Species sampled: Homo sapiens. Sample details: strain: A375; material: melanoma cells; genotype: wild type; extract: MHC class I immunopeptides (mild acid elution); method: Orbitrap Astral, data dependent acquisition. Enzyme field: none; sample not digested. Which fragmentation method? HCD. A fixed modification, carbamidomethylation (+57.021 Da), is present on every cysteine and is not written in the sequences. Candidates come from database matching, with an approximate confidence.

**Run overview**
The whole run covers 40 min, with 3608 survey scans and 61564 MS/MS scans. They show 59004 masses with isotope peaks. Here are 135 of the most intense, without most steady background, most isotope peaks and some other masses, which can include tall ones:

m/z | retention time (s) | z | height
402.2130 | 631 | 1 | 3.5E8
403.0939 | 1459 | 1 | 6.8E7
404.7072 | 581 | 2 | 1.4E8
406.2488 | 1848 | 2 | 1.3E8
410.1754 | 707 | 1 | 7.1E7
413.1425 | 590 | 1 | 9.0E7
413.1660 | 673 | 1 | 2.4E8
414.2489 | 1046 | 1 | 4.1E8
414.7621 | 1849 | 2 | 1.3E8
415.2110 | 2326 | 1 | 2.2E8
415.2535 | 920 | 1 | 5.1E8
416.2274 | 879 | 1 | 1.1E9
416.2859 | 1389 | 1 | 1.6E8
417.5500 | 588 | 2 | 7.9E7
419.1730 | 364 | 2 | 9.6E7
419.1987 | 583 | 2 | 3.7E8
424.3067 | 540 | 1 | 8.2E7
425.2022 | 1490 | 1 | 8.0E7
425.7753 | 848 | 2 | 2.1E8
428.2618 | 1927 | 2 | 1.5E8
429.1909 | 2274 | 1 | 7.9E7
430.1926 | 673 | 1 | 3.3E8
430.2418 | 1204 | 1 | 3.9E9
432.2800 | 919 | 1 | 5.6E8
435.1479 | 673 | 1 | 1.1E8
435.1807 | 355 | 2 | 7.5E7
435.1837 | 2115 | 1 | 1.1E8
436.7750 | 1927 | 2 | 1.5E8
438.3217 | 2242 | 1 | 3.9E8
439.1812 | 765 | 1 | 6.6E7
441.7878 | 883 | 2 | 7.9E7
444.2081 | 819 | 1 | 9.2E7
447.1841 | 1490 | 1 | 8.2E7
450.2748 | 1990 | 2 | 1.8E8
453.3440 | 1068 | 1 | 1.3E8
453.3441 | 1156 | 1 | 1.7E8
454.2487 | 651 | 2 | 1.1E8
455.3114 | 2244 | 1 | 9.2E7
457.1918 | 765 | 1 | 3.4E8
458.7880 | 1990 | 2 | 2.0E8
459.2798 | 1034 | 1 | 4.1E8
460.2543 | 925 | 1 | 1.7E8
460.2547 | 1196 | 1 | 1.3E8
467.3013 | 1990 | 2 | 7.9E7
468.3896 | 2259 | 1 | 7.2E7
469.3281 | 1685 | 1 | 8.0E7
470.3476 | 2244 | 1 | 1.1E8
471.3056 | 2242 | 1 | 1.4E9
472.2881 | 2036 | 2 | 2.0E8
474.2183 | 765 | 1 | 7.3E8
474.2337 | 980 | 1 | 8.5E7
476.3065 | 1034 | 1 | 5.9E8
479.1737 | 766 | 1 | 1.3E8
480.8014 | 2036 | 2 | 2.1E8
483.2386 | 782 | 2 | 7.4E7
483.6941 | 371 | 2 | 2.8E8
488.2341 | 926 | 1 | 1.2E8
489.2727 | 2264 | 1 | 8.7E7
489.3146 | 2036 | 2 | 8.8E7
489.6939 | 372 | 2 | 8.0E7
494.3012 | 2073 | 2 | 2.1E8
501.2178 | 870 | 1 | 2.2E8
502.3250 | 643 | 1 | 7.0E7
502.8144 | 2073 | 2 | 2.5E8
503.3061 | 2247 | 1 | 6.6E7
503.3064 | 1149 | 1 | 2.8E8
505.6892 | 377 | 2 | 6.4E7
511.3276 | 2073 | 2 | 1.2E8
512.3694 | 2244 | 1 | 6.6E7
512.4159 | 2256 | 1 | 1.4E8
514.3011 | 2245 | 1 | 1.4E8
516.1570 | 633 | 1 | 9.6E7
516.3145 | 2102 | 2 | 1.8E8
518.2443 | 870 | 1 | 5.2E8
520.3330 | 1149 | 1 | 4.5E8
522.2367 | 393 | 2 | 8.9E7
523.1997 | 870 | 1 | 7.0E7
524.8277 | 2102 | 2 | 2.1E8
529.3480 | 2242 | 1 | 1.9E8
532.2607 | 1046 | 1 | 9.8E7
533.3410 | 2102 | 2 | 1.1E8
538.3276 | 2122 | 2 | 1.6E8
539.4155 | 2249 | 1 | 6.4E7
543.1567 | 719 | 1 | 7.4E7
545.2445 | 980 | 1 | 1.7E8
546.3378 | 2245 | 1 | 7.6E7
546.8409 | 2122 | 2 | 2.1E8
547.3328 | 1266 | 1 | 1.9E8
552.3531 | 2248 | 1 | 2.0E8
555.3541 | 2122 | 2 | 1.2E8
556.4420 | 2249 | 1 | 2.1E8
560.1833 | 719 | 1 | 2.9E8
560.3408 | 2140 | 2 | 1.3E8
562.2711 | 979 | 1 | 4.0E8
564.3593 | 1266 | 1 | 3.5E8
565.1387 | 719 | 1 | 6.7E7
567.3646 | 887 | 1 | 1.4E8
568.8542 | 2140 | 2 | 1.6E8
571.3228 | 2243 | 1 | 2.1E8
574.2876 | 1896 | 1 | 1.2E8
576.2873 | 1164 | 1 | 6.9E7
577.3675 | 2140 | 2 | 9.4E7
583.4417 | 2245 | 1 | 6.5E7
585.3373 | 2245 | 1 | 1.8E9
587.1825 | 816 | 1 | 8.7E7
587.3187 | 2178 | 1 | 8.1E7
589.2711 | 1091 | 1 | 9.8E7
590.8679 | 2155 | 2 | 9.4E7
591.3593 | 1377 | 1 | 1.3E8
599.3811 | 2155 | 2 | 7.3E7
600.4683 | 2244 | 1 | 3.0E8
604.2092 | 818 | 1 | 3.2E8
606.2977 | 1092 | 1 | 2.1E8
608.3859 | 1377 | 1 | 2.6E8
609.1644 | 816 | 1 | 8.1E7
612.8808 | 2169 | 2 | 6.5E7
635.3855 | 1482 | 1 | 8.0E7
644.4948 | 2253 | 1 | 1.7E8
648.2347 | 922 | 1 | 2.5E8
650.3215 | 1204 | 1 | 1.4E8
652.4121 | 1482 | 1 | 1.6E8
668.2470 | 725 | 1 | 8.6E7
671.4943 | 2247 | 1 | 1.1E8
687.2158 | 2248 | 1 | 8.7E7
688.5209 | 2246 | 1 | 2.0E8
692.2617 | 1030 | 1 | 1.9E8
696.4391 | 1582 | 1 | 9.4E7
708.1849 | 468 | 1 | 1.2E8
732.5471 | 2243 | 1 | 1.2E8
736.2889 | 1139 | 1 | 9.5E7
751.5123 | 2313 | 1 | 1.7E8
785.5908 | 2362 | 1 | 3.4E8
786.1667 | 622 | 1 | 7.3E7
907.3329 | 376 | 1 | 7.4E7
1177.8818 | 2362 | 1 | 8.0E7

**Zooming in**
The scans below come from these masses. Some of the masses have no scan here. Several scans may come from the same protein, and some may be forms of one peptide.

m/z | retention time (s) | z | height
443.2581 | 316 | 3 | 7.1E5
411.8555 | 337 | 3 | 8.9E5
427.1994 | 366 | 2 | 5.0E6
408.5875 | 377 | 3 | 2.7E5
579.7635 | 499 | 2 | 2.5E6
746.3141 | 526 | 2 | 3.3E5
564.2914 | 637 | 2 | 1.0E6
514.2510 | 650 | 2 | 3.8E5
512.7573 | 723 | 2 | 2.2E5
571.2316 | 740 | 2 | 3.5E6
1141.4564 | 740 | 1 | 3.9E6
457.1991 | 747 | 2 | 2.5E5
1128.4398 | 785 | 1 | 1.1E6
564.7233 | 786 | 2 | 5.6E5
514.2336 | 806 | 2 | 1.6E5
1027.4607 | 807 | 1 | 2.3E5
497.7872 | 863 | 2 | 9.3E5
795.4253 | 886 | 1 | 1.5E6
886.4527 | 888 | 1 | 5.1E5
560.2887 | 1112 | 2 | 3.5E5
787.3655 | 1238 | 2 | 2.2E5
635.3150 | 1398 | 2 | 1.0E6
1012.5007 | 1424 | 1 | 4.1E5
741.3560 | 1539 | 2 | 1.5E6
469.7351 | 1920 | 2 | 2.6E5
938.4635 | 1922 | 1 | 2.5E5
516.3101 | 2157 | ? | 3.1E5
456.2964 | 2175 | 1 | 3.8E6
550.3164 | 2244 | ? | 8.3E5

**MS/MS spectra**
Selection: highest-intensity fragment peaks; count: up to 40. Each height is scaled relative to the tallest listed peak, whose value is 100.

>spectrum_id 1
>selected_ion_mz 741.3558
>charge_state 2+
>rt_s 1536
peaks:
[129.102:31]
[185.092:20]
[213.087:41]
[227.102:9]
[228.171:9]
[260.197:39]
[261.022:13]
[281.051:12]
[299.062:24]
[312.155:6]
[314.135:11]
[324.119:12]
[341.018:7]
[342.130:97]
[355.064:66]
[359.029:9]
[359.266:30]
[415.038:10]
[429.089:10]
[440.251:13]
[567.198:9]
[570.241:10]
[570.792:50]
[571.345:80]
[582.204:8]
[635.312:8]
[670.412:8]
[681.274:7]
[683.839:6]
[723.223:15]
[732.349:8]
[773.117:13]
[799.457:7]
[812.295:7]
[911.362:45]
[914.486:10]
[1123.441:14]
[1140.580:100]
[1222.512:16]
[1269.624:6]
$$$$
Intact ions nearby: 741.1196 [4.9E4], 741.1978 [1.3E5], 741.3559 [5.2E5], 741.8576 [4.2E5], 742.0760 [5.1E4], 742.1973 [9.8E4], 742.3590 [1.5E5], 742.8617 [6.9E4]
Peptide: DPEPEDEVPDVKL, probability 0.99
Protein: Small ribosomal subunit protein uS5m (MRPS5, P82675)
Annotated peaks:
1140.580 y10
342.130 b3
571.345 y5
570.792 y10(2+)
911.362 b8
213.087 b2
260.197 y2
359.266 y3
185.092 a2
1222.512 b11
1123.441 b10
440.251 int. PDVK
324.119 b3-18
314.135 a3
570.241 int. PEDEV
914.486 y8
228.171 int. VK
227.102 int. PE
670.412 y6
635.312 y11(2+)
732.349 precursor-18(2+)
812.295 b7
799.457 y7
683.839 y12(2+)
312.155 int. VPD
1269.624 y11

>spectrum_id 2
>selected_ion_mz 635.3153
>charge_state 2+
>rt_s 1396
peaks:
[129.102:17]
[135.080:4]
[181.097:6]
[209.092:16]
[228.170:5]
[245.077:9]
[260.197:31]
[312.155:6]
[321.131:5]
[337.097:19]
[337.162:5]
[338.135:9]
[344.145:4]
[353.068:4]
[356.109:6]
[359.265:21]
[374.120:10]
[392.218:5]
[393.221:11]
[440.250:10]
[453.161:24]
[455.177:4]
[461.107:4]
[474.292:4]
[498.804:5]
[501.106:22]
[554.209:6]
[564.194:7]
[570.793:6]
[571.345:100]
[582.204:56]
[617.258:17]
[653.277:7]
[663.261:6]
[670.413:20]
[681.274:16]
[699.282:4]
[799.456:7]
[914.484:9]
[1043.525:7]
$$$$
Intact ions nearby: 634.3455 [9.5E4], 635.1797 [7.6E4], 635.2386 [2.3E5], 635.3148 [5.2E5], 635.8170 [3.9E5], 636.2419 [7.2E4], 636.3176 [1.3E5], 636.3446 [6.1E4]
Compared with scan 1, this peptide measures about 212.08 Da lighter. The peaks in common include that scan's y2, y3, y5, y6, y7, y8 and y10(2+). Shifted by that mass: scan 1's b8 to 699.282 (b6 here).
Peptide: EPEDEVPDVKL, probability 0.99
Protein: Small ribosomal subunit protein uS5m (MRPS5, P82675)
Annotated peaks:
571.345 y5
582.204 b5-18
260.197 y2
453.161 b4-18
359.265 y3
670.413 y6
681.274 b6-18
209.092 b2-18
374.120 int. EDE
440.250 int. PDVK
914.484 y8
338.135 b3-18
245.077 int. ED
1043.525 y9
799.456 y7
312.155 int. VPD
570.793 y10(2+)
356.109 int. EDE-18
228.170 int. VK
699.282 b6
474.292 y4
344.145 int. DEV

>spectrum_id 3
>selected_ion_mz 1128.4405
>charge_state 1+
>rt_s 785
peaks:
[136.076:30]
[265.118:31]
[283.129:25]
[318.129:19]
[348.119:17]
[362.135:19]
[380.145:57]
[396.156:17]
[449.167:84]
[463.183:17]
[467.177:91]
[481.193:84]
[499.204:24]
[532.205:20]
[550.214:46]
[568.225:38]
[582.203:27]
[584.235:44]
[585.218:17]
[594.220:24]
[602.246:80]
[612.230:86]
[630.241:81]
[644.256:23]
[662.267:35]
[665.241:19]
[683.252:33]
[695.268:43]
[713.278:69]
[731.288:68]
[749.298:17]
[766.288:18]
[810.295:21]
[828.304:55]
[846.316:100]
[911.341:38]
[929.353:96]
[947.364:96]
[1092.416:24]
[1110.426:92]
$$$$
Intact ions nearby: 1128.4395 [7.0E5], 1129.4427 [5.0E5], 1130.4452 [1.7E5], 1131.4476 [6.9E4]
Peptide: YTDSYTDTY, probability 0.99
Protein: Protein SON (SON, P18583)
Annotated peaks:
846.316 b7
929.353 b8-18
947.364 b8
1110.426 precursor-18
467.177 b4
612.230 b5-18
481.193 y4-18
449.167 b4-18
630.241 b5
602.246 a5
713.278 b6-18
731.288 b6
380.145 b3
828.304 b7-18
662.267 y5
265.118 b2
136.076 imm Y
283.129 y2
499.204 y4
644.256 y5-18
318.129 int. TDT
749.298 y6

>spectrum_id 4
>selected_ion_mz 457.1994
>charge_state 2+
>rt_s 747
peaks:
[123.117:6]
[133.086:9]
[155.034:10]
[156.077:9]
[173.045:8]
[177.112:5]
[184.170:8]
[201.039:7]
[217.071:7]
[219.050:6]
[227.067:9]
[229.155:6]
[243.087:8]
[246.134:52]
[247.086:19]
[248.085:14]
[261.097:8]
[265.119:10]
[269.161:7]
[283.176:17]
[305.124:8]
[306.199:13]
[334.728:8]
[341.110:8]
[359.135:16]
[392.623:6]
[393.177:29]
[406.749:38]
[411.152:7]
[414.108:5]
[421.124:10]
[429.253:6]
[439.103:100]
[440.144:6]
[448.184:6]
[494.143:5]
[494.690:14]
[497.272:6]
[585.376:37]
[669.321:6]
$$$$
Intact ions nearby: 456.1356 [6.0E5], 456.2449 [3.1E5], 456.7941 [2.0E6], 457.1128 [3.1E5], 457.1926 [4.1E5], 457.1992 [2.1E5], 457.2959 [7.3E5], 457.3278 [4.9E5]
Peptide: EDGDDLLH, probability 0.90
Protein: Prelamin-A/C (LMNA, P02545)
Annotated peaks:
156.077 y1
227.067 b2-18
269.161 y2
497.272 y4
669.321 y6

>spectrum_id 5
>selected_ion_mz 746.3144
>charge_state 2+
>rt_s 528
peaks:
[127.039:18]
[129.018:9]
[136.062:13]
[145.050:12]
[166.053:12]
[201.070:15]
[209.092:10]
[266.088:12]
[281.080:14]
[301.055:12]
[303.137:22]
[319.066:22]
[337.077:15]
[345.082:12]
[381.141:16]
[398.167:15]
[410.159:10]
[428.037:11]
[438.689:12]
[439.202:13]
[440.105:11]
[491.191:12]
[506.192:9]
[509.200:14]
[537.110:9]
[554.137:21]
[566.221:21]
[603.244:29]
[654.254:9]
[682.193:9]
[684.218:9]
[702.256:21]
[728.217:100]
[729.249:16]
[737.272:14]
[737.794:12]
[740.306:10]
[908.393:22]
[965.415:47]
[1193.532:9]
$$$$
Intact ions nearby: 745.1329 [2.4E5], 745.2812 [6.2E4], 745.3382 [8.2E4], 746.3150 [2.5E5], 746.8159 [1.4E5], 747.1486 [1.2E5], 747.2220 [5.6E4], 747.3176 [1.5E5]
Peptide: EPGDQGPAHPPGADM(+15.99), probability 0.99
Protein: Small ribosomal subunit protein uS2m (MRPS2, Q9Y399)
Annotated peaks:
965.415 y10
603.244 y6
908.393 y9
566.221 b6-18
381.141 b4-18
398.167 int. PGDQ
509.200 b5-18
281.080 y2
737.794 precursor-17(2+)
166.053 y1
209.092 b2-18
740.306 y7
1193.532 b13-18
506.192 y5

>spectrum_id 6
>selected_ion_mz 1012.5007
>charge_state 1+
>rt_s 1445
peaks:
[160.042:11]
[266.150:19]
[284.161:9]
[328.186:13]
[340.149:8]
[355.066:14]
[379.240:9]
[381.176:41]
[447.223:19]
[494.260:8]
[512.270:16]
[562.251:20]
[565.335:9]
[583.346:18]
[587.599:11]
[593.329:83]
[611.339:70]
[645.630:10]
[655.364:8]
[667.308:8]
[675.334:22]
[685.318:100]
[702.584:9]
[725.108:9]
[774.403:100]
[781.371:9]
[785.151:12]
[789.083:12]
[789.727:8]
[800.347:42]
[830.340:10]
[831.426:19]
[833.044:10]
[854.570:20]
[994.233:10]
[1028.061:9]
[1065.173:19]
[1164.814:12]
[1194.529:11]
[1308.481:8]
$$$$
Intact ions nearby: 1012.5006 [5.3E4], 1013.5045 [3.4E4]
Peptide: LVDPSVYGY, probability 0.99
Protein: Far upstream element-binding protein 3 (FUBP3, Q96I24)
Annotated peaks:
685.318 y6
774.403 b7
593.329 b6-18
611.339 b6
800.347 y7
266.150 int. PSV-18
831.426 b8
447.223 int. PSVY
583.346 a6
512.270 b5
328.186 b3
284.161 int. PSV
494.260 b5-18
667.308 y6-18

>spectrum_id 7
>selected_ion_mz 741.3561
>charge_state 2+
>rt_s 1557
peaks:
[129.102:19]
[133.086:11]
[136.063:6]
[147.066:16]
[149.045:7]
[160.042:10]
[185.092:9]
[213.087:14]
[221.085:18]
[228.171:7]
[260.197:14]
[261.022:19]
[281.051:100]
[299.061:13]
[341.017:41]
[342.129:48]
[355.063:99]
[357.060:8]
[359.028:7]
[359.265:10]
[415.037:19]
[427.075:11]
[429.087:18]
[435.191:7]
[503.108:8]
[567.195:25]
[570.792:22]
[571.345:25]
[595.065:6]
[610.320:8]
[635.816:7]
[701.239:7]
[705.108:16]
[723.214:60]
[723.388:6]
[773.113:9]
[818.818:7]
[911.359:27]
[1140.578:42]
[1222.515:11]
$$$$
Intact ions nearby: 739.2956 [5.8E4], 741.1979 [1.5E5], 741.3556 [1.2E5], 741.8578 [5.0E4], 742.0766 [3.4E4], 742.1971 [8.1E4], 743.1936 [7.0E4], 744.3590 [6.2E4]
Same precursor as scan 1 and at about the same time. Shared peaks include scan 1's b3, b8, b11, y2, y3, y5, y10 and y10(2+).
Peptide: DPEPEDEVPDVKL, probability 0.90
Protein: Small ribosomal subunit protein uS5m (MRPS5, P82675)
Annotated peaks:
342.129 b3
1140.578 y10
911.359 b8
571.345 y5
570.792 y10(2+)
260.197 y2
213.087 b2
1222.515 b11
359.265 y3
185.092 a2

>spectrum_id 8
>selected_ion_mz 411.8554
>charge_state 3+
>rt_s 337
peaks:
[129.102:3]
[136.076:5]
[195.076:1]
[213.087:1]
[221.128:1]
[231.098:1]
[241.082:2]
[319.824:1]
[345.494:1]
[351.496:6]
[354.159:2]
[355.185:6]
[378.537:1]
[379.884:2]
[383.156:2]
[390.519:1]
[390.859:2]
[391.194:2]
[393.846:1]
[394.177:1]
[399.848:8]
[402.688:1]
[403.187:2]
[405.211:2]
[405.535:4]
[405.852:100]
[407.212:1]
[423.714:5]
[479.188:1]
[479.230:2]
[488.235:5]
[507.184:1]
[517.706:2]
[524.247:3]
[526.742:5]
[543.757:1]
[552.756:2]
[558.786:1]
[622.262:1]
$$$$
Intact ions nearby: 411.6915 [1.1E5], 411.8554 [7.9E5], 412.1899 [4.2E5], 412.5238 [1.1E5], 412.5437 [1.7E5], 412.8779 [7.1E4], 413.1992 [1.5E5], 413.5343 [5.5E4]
Peptide: EEEHGKGREY, probability 0.99
Protein: Chromodomain-helicase-DNA-binding protein 1 (CHD1, O14646)
Annotated peaks:
405.852 precursor-18(3+)
355.185 y6(2+)
423.714 y7(2+)
526.742 b9(2+)
488.235 y8(2+)
136.076 imm Y
524.247 y4
241.082 b2-18
479.230 y8-18(2+)
552.756 y9(2+)
543.757 y9-18(2+)
507.184 b4-18
231.098 a2

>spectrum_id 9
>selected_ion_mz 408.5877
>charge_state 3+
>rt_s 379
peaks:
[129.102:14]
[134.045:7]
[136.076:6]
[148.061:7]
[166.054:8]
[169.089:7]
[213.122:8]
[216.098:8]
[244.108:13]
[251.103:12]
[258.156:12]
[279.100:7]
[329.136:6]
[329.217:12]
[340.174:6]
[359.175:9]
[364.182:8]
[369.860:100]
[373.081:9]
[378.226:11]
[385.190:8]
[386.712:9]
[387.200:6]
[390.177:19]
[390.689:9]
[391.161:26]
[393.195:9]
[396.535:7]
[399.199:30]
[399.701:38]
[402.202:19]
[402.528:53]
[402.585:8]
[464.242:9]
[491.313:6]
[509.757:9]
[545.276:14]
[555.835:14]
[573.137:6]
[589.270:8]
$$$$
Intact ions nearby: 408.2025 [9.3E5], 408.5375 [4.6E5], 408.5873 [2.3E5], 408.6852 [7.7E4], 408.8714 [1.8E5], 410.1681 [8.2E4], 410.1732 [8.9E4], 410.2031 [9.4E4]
Peptide: IEERKVPKPK, probability 0.90
Protein: NADH dehydrogenase [ubiquinone] iron-sulfur protein 4, mitochondrial (NDUFS4, O43181)
Annotated peaks:
555.835 y9(2+)
129.102 y1-18
378.226 b6(2+)
402.585 precursor-18(3+)
491.313 y8(2+)

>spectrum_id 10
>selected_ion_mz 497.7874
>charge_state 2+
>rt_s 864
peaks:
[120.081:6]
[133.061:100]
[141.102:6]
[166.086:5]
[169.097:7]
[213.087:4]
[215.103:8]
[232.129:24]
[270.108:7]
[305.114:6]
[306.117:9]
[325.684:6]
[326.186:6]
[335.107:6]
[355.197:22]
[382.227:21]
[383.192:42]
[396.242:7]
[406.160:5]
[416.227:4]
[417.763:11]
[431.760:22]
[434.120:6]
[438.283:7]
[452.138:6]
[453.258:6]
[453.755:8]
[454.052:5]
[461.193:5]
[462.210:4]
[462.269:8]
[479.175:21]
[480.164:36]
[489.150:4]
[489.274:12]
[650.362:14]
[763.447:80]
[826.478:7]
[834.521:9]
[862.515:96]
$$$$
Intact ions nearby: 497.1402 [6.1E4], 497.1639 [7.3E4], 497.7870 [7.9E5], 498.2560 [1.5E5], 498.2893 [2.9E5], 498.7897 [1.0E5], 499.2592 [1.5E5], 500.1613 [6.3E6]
Peptide: APIRPDIVN, probability 0.99
Protein: Large ribosomal subunit protein uL4 (RPL4, P36578)
Annotated peaks:
133.061 y1
862.515 b8
763.447 b7
232.129 y2
431.760 b8(2+)
382.227 b7(2+)
650.362 b6
489.274 precursor-17(2+)
834.521 a8
215.103 y2-17
462.269 y8(2+)
453.755 y8-17(2+)
438.283 b4
169.097 b2
826.478 y7
141.102 a2
325.684 b6(2+)
213.087 int. PD

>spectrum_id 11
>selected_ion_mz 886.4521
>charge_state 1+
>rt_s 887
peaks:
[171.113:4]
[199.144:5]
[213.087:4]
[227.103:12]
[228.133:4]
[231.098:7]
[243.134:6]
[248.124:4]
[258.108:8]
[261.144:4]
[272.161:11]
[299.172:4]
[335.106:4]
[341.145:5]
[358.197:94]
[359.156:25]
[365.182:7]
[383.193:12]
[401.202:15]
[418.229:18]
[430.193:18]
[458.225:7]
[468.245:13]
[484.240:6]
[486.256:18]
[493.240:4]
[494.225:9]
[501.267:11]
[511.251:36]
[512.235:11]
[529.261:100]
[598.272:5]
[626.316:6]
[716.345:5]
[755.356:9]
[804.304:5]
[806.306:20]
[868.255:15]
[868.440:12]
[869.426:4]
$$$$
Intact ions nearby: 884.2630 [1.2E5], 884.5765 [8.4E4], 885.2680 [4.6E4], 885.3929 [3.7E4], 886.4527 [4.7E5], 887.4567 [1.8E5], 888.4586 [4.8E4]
Peptide: VATEQPEL, probability 0.99
Protein: Nucleolar RNA helicase 2 (DDX21, Q9NR30)
Annotated peaks:
529.261 b5
358.197 y3
511.251 b5-18
359.156 int. TEQ
430.193 int. ATEQ
486.256 y4
401.202 b4
468.245 y4-18
383.193 b4-18
868.440 precursor-18
227.103 int. PE
272.161 b3
512.235 b5-17
501.267 a5
755.356 b7
258.108 int. EQ
231.098 int. TE
243.134 y2-18
626.316 b6
598.272 y5-17
341.145 int. TEQ-18
716.345 y6
869.426 precursor-17
171.113 b2
261.144 y2
213.087 int. TE-18

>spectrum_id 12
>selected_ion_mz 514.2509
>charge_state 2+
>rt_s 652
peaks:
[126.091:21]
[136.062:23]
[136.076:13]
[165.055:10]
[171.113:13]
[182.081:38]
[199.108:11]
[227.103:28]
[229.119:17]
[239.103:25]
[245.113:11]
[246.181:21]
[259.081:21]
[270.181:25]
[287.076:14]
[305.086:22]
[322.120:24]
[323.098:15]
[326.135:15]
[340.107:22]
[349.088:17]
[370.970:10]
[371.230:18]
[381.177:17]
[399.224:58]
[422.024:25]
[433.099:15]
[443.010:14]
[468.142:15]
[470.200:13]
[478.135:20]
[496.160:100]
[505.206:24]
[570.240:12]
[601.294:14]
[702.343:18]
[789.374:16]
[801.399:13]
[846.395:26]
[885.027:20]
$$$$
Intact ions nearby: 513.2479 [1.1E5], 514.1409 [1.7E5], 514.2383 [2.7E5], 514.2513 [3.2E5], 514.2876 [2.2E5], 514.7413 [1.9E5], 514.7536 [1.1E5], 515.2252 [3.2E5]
Peptide: PEDEVPDVK, probability 0.90
Protein: Small ribosomal subunit protein uS5m (MRPS5, P82675)
Annotated peaks:
227.103 b2
246.181 y2
801.399 y7
570.240 b5
199.108 a2

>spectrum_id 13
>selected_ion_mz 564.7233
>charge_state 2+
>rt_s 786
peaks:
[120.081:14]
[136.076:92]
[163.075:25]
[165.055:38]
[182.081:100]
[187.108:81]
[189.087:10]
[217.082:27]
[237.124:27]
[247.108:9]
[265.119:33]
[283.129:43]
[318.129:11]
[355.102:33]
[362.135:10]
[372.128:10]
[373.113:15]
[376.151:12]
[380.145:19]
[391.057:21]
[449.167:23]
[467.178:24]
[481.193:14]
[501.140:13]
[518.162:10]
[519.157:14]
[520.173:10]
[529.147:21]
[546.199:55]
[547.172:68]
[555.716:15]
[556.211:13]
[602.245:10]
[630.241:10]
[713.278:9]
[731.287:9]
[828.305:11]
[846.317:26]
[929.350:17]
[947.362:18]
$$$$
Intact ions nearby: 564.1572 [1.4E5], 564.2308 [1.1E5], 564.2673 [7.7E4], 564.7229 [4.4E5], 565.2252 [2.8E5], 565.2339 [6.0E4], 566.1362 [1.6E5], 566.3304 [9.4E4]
The same neutral mass as scan 3, in a different charge state and at about the same time. The peaks in common include scan 3's b2, b3, b4, b5, b6, b7, b8 and y2.
Peptide: YTDSYTDTY, probability 0.99
Protein: Protein SON (SON, P18583)
Annotated peaks:
182.081 y1
136.076 imm Y
283.129 y2
265.119 b2
217.082 int. TD
237.124 a2
846.317 b7
467.178 b4
449.167 b4-18
380.145 b3
947.362 b8
929.350 b8-18
555.716 precursor-18(2+)
481.193 y4-18
556.211 precursor-17(2+)
828.305 b7-18
318.129 int. TDT
630.241 b5
189.087 int. TD-28
602.245 a5
362.135 b3-18
713.278 b6-18
731.287 b6
247.108 b2-18

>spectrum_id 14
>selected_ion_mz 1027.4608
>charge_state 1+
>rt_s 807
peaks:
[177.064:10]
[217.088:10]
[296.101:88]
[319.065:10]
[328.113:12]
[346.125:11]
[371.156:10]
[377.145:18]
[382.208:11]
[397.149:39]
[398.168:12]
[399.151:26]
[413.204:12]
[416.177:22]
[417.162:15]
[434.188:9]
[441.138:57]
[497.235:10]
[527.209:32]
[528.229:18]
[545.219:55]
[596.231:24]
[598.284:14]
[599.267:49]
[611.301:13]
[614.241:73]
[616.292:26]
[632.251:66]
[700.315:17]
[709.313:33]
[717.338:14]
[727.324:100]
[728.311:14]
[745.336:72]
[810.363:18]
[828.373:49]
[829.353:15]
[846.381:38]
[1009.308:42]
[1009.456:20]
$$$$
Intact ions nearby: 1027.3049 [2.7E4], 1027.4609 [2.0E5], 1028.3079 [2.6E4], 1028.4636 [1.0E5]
Peptide: ETDAQSITY, probability 0.99
Protein: Protein ENTREP3 (ENTREP3, P81408)
Annotated peaks:
727.324 b7-18
614.241 b6-18
745.336 b7
632.251 b6
545.219 b5
828.373 b8-18
846.381 b8
527.209 b5-18
399.151 b4-18
416.177 int. TDAQ
829.353 b8-17
417.162 b4
717.338 a7
728.311 b7-17
611.301 y5
346.125 b3

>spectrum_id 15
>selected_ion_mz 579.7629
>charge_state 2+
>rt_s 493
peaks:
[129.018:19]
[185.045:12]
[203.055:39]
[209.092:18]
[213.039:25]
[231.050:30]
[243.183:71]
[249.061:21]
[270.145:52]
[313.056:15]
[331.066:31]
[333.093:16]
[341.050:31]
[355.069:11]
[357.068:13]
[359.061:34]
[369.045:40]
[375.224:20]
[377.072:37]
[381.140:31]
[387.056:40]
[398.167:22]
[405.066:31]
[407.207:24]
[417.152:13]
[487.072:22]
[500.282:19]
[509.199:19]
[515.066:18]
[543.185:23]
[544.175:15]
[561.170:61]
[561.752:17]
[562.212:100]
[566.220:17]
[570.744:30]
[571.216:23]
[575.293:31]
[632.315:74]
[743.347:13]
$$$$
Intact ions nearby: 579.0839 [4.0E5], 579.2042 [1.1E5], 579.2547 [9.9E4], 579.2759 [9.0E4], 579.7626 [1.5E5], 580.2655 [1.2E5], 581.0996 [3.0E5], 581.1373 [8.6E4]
Against scan 5, this peptide measures about 333.10 Da lighter. Shifted by that mass: scan 5's y6 to 270.145 (y3 here), y7 to 407.207 (y4 here), y9 to 575.293 (y6 here), y10 to 632.315 (y7 here).
Peptide: EPGDQGPAHPPG, probability 0.90
Protein: Small ribosomal subunit protein uS2m (MRPS2, Q9Y399)
Annotated peaks:
632.315 y7
270.145 y3
575.293 y6
381.140 b4-18
407.207 y4
398.167 int. PGDQ
509.199 b5-18
209.092 b2-18
566.220 b6-18
743.347 y8-17

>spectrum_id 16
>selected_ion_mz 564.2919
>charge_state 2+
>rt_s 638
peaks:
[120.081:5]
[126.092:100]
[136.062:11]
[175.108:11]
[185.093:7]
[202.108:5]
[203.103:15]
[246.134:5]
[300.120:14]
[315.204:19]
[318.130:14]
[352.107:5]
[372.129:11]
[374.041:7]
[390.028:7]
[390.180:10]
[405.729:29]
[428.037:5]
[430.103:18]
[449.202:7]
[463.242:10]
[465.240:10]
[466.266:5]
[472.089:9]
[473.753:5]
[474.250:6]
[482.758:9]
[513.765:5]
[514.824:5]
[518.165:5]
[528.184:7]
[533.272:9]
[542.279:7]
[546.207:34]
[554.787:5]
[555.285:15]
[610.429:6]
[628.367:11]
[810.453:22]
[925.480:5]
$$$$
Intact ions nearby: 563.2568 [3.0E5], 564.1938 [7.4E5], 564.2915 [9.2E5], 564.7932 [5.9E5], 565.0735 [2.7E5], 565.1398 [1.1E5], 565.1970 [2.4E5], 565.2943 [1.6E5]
Peptide: TTDPKKFQY, probability 0.99
Protein: Hemicentin-1 (HMCN1, Q96RW7)
Annotated peaks:
405.729 y6(2+)
810.453 y6
203.103 b2
555.285 precursor-18(2+)
300.120 b3-18
318.130 b3
175.108 a2
463.242 y7(2+)
465.240 b8-17(2+)
185.093 b2-18
474.250 b8(2+) isotope
513.765 y8(2+)
473.753 b8(2+)
925.480 y7
120.081 imm F

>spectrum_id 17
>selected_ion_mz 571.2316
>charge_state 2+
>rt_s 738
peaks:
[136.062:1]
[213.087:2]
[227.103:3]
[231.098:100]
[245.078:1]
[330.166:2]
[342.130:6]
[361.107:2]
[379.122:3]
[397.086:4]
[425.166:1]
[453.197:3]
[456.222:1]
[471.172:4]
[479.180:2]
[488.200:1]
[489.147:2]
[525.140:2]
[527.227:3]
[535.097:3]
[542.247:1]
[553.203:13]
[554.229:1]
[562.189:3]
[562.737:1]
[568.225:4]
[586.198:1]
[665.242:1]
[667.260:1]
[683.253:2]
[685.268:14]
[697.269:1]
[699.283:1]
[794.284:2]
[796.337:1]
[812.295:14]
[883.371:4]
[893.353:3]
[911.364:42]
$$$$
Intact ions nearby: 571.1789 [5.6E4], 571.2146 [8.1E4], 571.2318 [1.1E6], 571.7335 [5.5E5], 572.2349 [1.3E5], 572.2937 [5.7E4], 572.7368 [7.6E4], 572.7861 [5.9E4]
Relative to scan 1, the neutral mass is about 340.25 Da lighter. The peaks in common include that scan's b2, b3, b7 and b8. Shifted by that mass: that scan's y5 to 231.098 (y2 here), y6 to 330.166 (y3 here).
Peptide: DPEPEDEVPD, probability 0.99
Protein: Small ribosomal subunit protein uS5m (MRPS5, P82675)
Annotated peaks:
231.098 y2
911.364 b8
812.295 b7
685.268 y6-18
342.130 b3
471.172 int. EPED
883.371 a8
568.225 b5
453.197 int. PEPE
893.353 b8-18
227.103 int. PE
794.284 b7-18
683.253 b6
213.087 b2
330.166 y3
245.078 int. ED
697.269 int. PEPEDE
665.242 b6-18

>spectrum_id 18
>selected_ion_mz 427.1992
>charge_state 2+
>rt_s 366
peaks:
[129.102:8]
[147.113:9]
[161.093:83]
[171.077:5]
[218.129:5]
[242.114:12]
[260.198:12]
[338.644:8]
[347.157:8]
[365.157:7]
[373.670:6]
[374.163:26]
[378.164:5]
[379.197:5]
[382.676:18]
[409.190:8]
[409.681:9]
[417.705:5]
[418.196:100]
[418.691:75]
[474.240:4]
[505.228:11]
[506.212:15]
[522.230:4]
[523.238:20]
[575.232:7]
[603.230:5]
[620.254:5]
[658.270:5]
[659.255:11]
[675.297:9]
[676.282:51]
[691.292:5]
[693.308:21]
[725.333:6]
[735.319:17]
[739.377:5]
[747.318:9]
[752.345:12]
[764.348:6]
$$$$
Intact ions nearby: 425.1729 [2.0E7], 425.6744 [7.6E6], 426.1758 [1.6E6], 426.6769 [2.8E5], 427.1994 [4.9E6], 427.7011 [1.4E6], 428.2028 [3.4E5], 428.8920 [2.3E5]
Peptide: KSDSSTSAA, probability 0.99
Protein: Peroxisome assembly protein 26 (PEX26, Q7Z412)
Annotated peaks:
418.196 b4
161.093 y2
418.691 precursor-17(2+)
676.282 b7-17
374.163 b8-17(2+)
693.308 b7
523.238 y6
382.676 b8(2+)
505.228 b5
675.297 b7-18
747.318 b8-17
347.157 b7(2+)
338.644 b7-17(2+)
373.670 b8-18(2+)
764.348 b8
620.254 y7-18

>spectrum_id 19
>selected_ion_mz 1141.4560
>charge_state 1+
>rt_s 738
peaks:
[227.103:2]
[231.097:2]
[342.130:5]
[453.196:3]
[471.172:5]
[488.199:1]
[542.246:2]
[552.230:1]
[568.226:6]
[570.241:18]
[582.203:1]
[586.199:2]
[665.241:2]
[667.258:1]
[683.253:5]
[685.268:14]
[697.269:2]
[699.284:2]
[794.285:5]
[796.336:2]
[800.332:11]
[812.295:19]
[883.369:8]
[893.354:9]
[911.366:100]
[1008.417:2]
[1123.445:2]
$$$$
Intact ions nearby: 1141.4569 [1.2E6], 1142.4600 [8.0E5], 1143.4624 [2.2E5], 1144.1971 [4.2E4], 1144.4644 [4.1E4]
The same neutral mass as scan 17, in a different charge state and at about the same time. The peaks in common include scan 17's b3, b5, b6, b7, b8 and y2.
Peptide: DPEPEDEVPD, probability 0.99
Protein: Small ribosomal subunit protein uS5m (MRPS5, P82675)
Annotated peaks:
911.366 b8
812.295 b7
570.241 int. PEDEV
685.268 y6-18
800.332 y7
893.354 b8-18
883.369 a8
568.226 b5
471.172 int. EPED
342.130 b3
683.253 b6
794.285 b7-18
453.196 int. PEPE
665.241 b6-18
227.103 int. PE
1123.445 precursor-18
697.269 int. PEPEDE
231.097 y2
1008.417 b9

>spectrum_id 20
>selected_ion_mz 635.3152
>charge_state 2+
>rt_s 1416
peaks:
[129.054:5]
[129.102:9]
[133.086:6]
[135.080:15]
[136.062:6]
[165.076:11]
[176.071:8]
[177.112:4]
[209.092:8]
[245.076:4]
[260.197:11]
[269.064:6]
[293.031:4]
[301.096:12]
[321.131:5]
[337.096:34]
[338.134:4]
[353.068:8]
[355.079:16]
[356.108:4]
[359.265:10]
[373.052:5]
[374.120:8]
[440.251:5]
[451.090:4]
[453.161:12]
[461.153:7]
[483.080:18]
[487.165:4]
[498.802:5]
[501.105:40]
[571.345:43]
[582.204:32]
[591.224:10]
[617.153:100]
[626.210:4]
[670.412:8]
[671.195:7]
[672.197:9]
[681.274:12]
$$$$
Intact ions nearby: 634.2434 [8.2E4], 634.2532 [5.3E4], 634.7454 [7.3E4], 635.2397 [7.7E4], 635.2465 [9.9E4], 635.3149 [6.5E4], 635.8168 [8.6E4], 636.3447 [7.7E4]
The same precursor as scan 2 and at about the same time. Recurring here: scan 2's y2, y3, y5 and y6.
Peptide: EPEDEVPDVKL, probability 0.90
Protein: Small ribosomal subunit protein uS5m (MRPS5, P82675)
Annotated peaks:
571.345 y5
582.204 b5-18
681.274 b6-18
453.161 b4-18
260.197 y2
359.265 y3
209.092 b2-18
670.412 y6
374.120 int. EDE
440.251 int. PDVK
356.108 int. EDE-18
338.134 b3-18

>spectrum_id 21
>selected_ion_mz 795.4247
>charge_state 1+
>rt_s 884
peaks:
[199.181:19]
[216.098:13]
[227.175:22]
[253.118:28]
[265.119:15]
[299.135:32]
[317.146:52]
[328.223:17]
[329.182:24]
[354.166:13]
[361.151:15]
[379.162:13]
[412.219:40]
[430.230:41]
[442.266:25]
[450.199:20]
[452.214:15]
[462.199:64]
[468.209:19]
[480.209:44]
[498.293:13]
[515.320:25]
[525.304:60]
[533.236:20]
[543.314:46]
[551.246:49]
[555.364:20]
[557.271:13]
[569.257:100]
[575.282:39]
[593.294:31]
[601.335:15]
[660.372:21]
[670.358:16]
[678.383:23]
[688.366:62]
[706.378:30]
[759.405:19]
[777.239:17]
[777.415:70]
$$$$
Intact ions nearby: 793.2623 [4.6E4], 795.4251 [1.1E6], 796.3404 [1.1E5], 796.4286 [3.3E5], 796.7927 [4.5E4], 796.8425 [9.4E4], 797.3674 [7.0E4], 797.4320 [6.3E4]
Peptide: LITGGTYA, probability 0.99
Protein: Tetraspanin-3 (TSPAN3, O60637)
Annotated peaks:
569.257 y6
777.415 precursor-18
688.366 b7-18
525.304 b6-18
317.146 int. TGGT
551.246 y6-18
543.314 b6
706.378 b7
253.118 y2
442.266 b5
515.320 a6
329.182 int. ITGG
678.383 a7
227.175 b2
450.199 y5-18
199.181 a2
468.209 y5
328.223 b3
265.119 int. TY
379.162 int. GGTY
216.098 int. TGG
354.166 y3

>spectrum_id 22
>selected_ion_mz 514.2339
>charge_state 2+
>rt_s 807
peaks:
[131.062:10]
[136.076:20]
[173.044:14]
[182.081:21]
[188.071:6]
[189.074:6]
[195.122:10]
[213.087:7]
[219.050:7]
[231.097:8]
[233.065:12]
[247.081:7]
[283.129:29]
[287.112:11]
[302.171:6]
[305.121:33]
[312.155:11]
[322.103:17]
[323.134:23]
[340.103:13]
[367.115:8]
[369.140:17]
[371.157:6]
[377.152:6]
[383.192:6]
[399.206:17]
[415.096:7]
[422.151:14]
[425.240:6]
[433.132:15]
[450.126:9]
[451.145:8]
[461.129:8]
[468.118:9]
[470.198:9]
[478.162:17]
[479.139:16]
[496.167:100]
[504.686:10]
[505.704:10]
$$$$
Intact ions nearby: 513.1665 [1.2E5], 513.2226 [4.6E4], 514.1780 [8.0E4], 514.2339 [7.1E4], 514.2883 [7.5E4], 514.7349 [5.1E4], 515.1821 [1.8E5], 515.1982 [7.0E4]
Peptide: ETDAQSITY, probability 0.90
Protein: Protein ENTREP3 (ENTREP3, P81408)
Annotated peaks:
283.129 y2
182.081 y1
136.076 imm Y
231.097 b2
213.087 b2-18

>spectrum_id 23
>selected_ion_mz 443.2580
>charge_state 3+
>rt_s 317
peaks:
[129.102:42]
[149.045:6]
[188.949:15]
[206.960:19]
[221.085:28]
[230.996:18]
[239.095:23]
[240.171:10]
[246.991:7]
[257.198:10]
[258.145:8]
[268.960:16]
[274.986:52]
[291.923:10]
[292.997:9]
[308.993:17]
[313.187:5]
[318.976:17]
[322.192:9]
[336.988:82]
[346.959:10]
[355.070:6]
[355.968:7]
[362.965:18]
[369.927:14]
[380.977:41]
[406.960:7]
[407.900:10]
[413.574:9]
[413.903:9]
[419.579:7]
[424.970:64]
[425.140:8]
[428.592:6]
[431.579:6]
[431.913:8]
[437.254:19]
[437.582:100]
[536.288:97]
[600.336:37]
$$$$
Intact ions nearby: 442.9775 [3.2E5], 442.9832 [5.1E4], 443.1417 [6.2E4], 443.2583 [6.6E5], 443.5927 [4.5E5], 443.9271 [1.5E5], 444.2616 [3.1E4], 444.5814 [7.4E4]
Peptide: KKPTTEEKKPAA, probability 0.90
Protein: Large ribosomal subunit protein uL4 (RPL4, P36578)
Annotated peaks:
437.582 precursor-17(3+)
536.288 y10(2+)
129.102 b2(2+)
600.336 y11(2+)
437.254 precursor-18(3+)
257.198 b2
240.171 b2-17
322.192 y6(2+)
258.145 y3
313.187 y6-18(2+)

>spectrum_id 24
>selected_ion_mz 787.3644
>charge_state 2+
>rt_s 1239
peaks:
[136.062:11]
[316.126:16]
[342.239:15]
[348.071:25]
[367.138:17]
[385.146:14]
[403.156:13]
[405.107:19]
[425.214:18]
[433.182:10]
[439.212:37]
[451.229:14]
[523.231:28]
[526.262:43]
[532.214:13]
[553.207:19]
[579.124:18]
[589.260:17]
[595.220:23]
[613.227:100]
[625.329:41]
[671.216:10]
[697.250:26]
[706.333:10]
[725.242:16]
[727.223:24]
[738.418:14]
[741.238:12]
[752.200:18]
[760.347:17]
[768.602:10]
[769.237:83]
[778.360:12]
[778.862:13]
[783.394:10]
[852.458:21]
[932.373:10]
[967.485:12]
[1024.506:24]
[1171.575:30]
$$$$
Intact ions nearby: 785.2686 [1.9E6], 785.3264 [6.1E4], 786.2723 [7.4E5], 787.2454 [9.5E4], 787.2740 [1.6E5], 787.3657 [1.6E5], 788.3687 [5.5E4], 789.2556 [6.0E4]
Peptide: GSGGGSFGDNLVTRSY, probability 0.99
Protein: Prelamin-A/C (LMNA, P02545)
Annotated peaks:
526.262 y4
625.329 y5
1171.575 y10
1024.506 y9
852.458 y7
425.214 y3
316.126 b5
385.146 b6-18
738.418 y6
778.862 precursor-18(2+) isotope
532.214 b7-18
403.156 b6
778.360 precursor-18(2+)
967.485 y8
932.373 b11-17
706.333 y14-18(2+)

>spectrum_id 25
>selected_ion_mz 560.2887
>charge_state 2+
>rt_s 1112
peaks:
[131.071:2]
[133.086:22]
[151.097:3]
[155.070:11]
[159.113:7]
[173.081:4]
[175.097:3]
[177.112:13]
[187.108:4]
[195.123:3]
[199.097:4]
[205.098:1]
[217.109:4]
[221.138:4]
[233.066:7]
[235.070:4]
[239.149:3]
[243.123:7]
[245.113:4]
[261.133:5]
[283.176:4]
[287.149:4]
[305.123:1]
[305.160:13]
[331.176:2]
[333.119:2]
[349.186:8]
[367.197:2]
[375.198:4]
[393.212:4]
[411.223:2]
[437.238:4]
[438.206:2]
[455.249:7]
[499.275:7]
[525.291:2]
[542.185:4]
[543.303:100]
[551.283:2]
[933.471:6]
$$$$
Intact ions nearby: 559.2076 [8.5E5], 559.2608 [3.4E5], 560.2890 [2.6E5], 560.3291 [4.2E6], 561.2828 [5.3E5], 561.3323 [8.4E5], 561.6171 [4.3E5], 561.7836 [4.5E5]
Peptide: SVTEIQEKW, probability 0.80
Protein: Nucleolar RNA helicase 2 (DDX21, Q9NR30), if the peptide is right
Annotated peaks:
159.113 a2
933.471 y7
187.108 b2
551.283 precursor-18(2+)
205.098 y1

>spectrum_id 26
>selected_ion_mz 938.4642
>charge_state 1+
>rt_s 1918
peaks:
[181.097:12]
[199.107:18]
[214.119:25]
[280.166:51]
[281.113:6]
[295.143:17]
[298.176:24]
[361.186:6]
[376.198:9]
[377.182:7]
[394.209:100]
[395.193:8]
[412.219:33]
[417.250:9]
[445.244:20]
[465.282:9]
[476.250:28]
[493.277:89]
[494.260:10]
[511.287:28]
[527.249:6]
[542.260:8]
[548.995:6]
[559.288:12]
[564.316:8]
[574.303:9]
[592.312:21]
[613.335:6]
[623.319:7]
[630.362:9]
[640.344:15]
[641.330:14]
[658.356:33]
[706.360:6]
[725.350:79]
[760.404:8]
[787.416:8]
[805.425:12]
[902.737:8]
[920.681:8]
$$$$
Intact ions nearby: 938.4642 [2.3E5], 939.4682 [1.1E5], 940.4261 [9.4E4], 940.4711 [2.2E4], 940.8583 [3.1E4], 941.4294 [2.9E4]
Peptide: VNPTVFFD, probability 0.99
Protein: Peptidyl-prolyl cis-trans isomerase A (PPIA, P62937)
Annotated peaks:
394.209 b4-18
493.277 b5-18
725.350 y6
280.166 int. PTV-18
412.219 b4
658.356 b6
511.287 b5
214.119 b2
298.176 int. PTV
592.312 int. PTVFF
445.244 int. PTVF
199.107 int. PT
295.143 int. FF
640.344 b6-18
641.330 b6-17
805.425 b7
181.097 int. PT-18
494.260 b5-17
630.362 a6
395.193 b4-17
787.416 b7-18
281.113 y2
527.249 y4

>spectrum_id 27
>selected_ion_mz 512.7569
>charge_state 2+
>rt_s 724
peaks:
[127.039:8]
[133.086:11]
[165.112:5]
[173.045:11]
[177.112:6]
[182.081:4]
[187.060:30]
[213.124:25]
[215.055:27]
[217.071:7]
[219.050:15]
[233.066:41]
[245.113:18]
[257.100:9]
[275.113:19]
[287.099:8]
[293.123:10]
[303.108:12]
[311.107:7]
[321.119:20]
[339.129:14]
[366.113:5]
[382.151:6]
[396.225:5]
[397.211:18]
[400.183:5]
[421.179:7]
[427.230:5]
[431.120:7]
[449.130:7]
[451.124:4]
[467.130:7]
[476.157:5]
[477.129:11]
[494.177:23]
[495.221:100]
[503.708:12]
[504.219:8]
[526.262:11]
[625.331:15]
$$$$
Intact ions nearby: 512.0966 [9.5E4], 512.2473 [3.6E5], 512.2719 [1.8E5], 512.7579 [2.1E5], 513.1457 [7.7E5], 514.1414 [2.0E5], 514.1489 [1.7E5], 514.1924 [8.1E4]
Peptide: GDNLVTRSY, probability 0.90
Protein: Prelamin-A/C (LMNA, P02545)
Annotated peaks:
625.331 y5
526.262 y4
287.099 b3
400.183 b4
182.081 y1

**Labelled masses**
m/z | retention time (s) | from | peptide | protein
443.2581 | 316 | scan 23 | KKPTTEEKKPAA | RPL4
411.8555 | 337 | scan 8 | EEEHGKGREY | CHD1
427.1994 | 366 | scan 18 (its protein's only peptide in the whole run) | KSDSSTSAA | PEX26 (rests on one peptide)
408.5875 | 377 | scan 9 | IEERKVPKPK | NDUFS4
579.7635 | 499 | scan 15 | EPGDQGPAHPPG | MRPS2
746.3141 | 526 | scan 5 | EPGDQGPAHPPGADM(+15.99) | MRPS2
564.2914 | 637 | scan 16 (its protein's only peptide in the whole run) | TTDPKKFQY | HMCN1 (rests on one peptide)
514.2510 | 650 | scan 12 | PEDEVPDVK | MRPS5
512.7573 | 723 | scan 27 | GDNLVTRSY | LMNA
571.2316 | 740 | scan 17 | DPEPEDEVPD | MRPS5
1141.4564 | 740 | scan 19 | DPEPEDEVPD | MRPS5
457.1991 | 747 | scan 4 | EDGDDLLH | LMNA
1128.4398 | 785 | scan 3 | YTDSYTDTY | SON
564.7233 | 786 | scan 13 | YTDSYTDTY | SON
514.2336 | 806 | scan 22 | ETDAQSITY | ENTREP3
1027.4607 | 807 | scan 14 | ETDAQSITY | ENTREP3
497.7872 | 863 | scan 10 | APIRPDIVN | RPL4
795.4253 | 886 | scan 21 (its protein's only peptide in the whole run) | LITGGTYA | TSPAN3 (rests on one peptide)
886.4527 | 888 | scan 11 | VATEQPEL | DDX21
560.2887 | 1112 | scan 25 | SVTEIQEKW (uncertain) | DDX21, if the peptide is right
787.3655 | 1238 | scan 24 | GSGGGSFGDNLVTRSY | LMNA
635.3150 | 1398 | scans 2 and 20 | EPEDEVPDVKL | MRPS5
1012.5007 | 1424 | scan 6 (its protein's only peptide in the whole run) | LVDPSVYGY | FUBP3 (rests on one peptide)
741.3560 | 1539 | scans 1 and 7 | DPEPEDEVPDVKL | MRPS5
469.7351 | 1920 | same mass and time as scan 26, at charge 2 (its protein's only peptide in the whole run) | VNPTVFFD | PPIA (rests on one peptide)
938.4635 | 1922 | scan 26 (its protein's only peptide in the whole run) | VNPTVFFD | PPIA (rests on one peptide)
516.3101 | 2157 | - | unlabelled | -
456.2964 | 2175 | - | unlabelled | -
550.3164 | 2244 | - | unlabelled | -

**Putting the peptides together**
- Scans 1, 2, 7, 12, 17, 19 and 20: 4 peptides of Small ribosomal subunit protein uS5m (MRPS5, P82675). These scans cover residues 394-406 of its 430 residues.
- Scans 4, 24 and 27: 3 peptides of Prelamin-A/C (LMNA, P02545). These scans cover residues 556-563 and 631-646 of its 664 residues.
- Scans 5 and 15: 2 peptides of Small ribosomal subunit protein uS2m (MRPS2, Q9Y399). These scans cover residues 278-292 of its 296 residues.
- Scans 10 and 23: 2 peptides of Large ribosomal subunit protein uL4 (RPL4, P36578). These scans cover residues 30-38 and 416-427 of its 427 residues.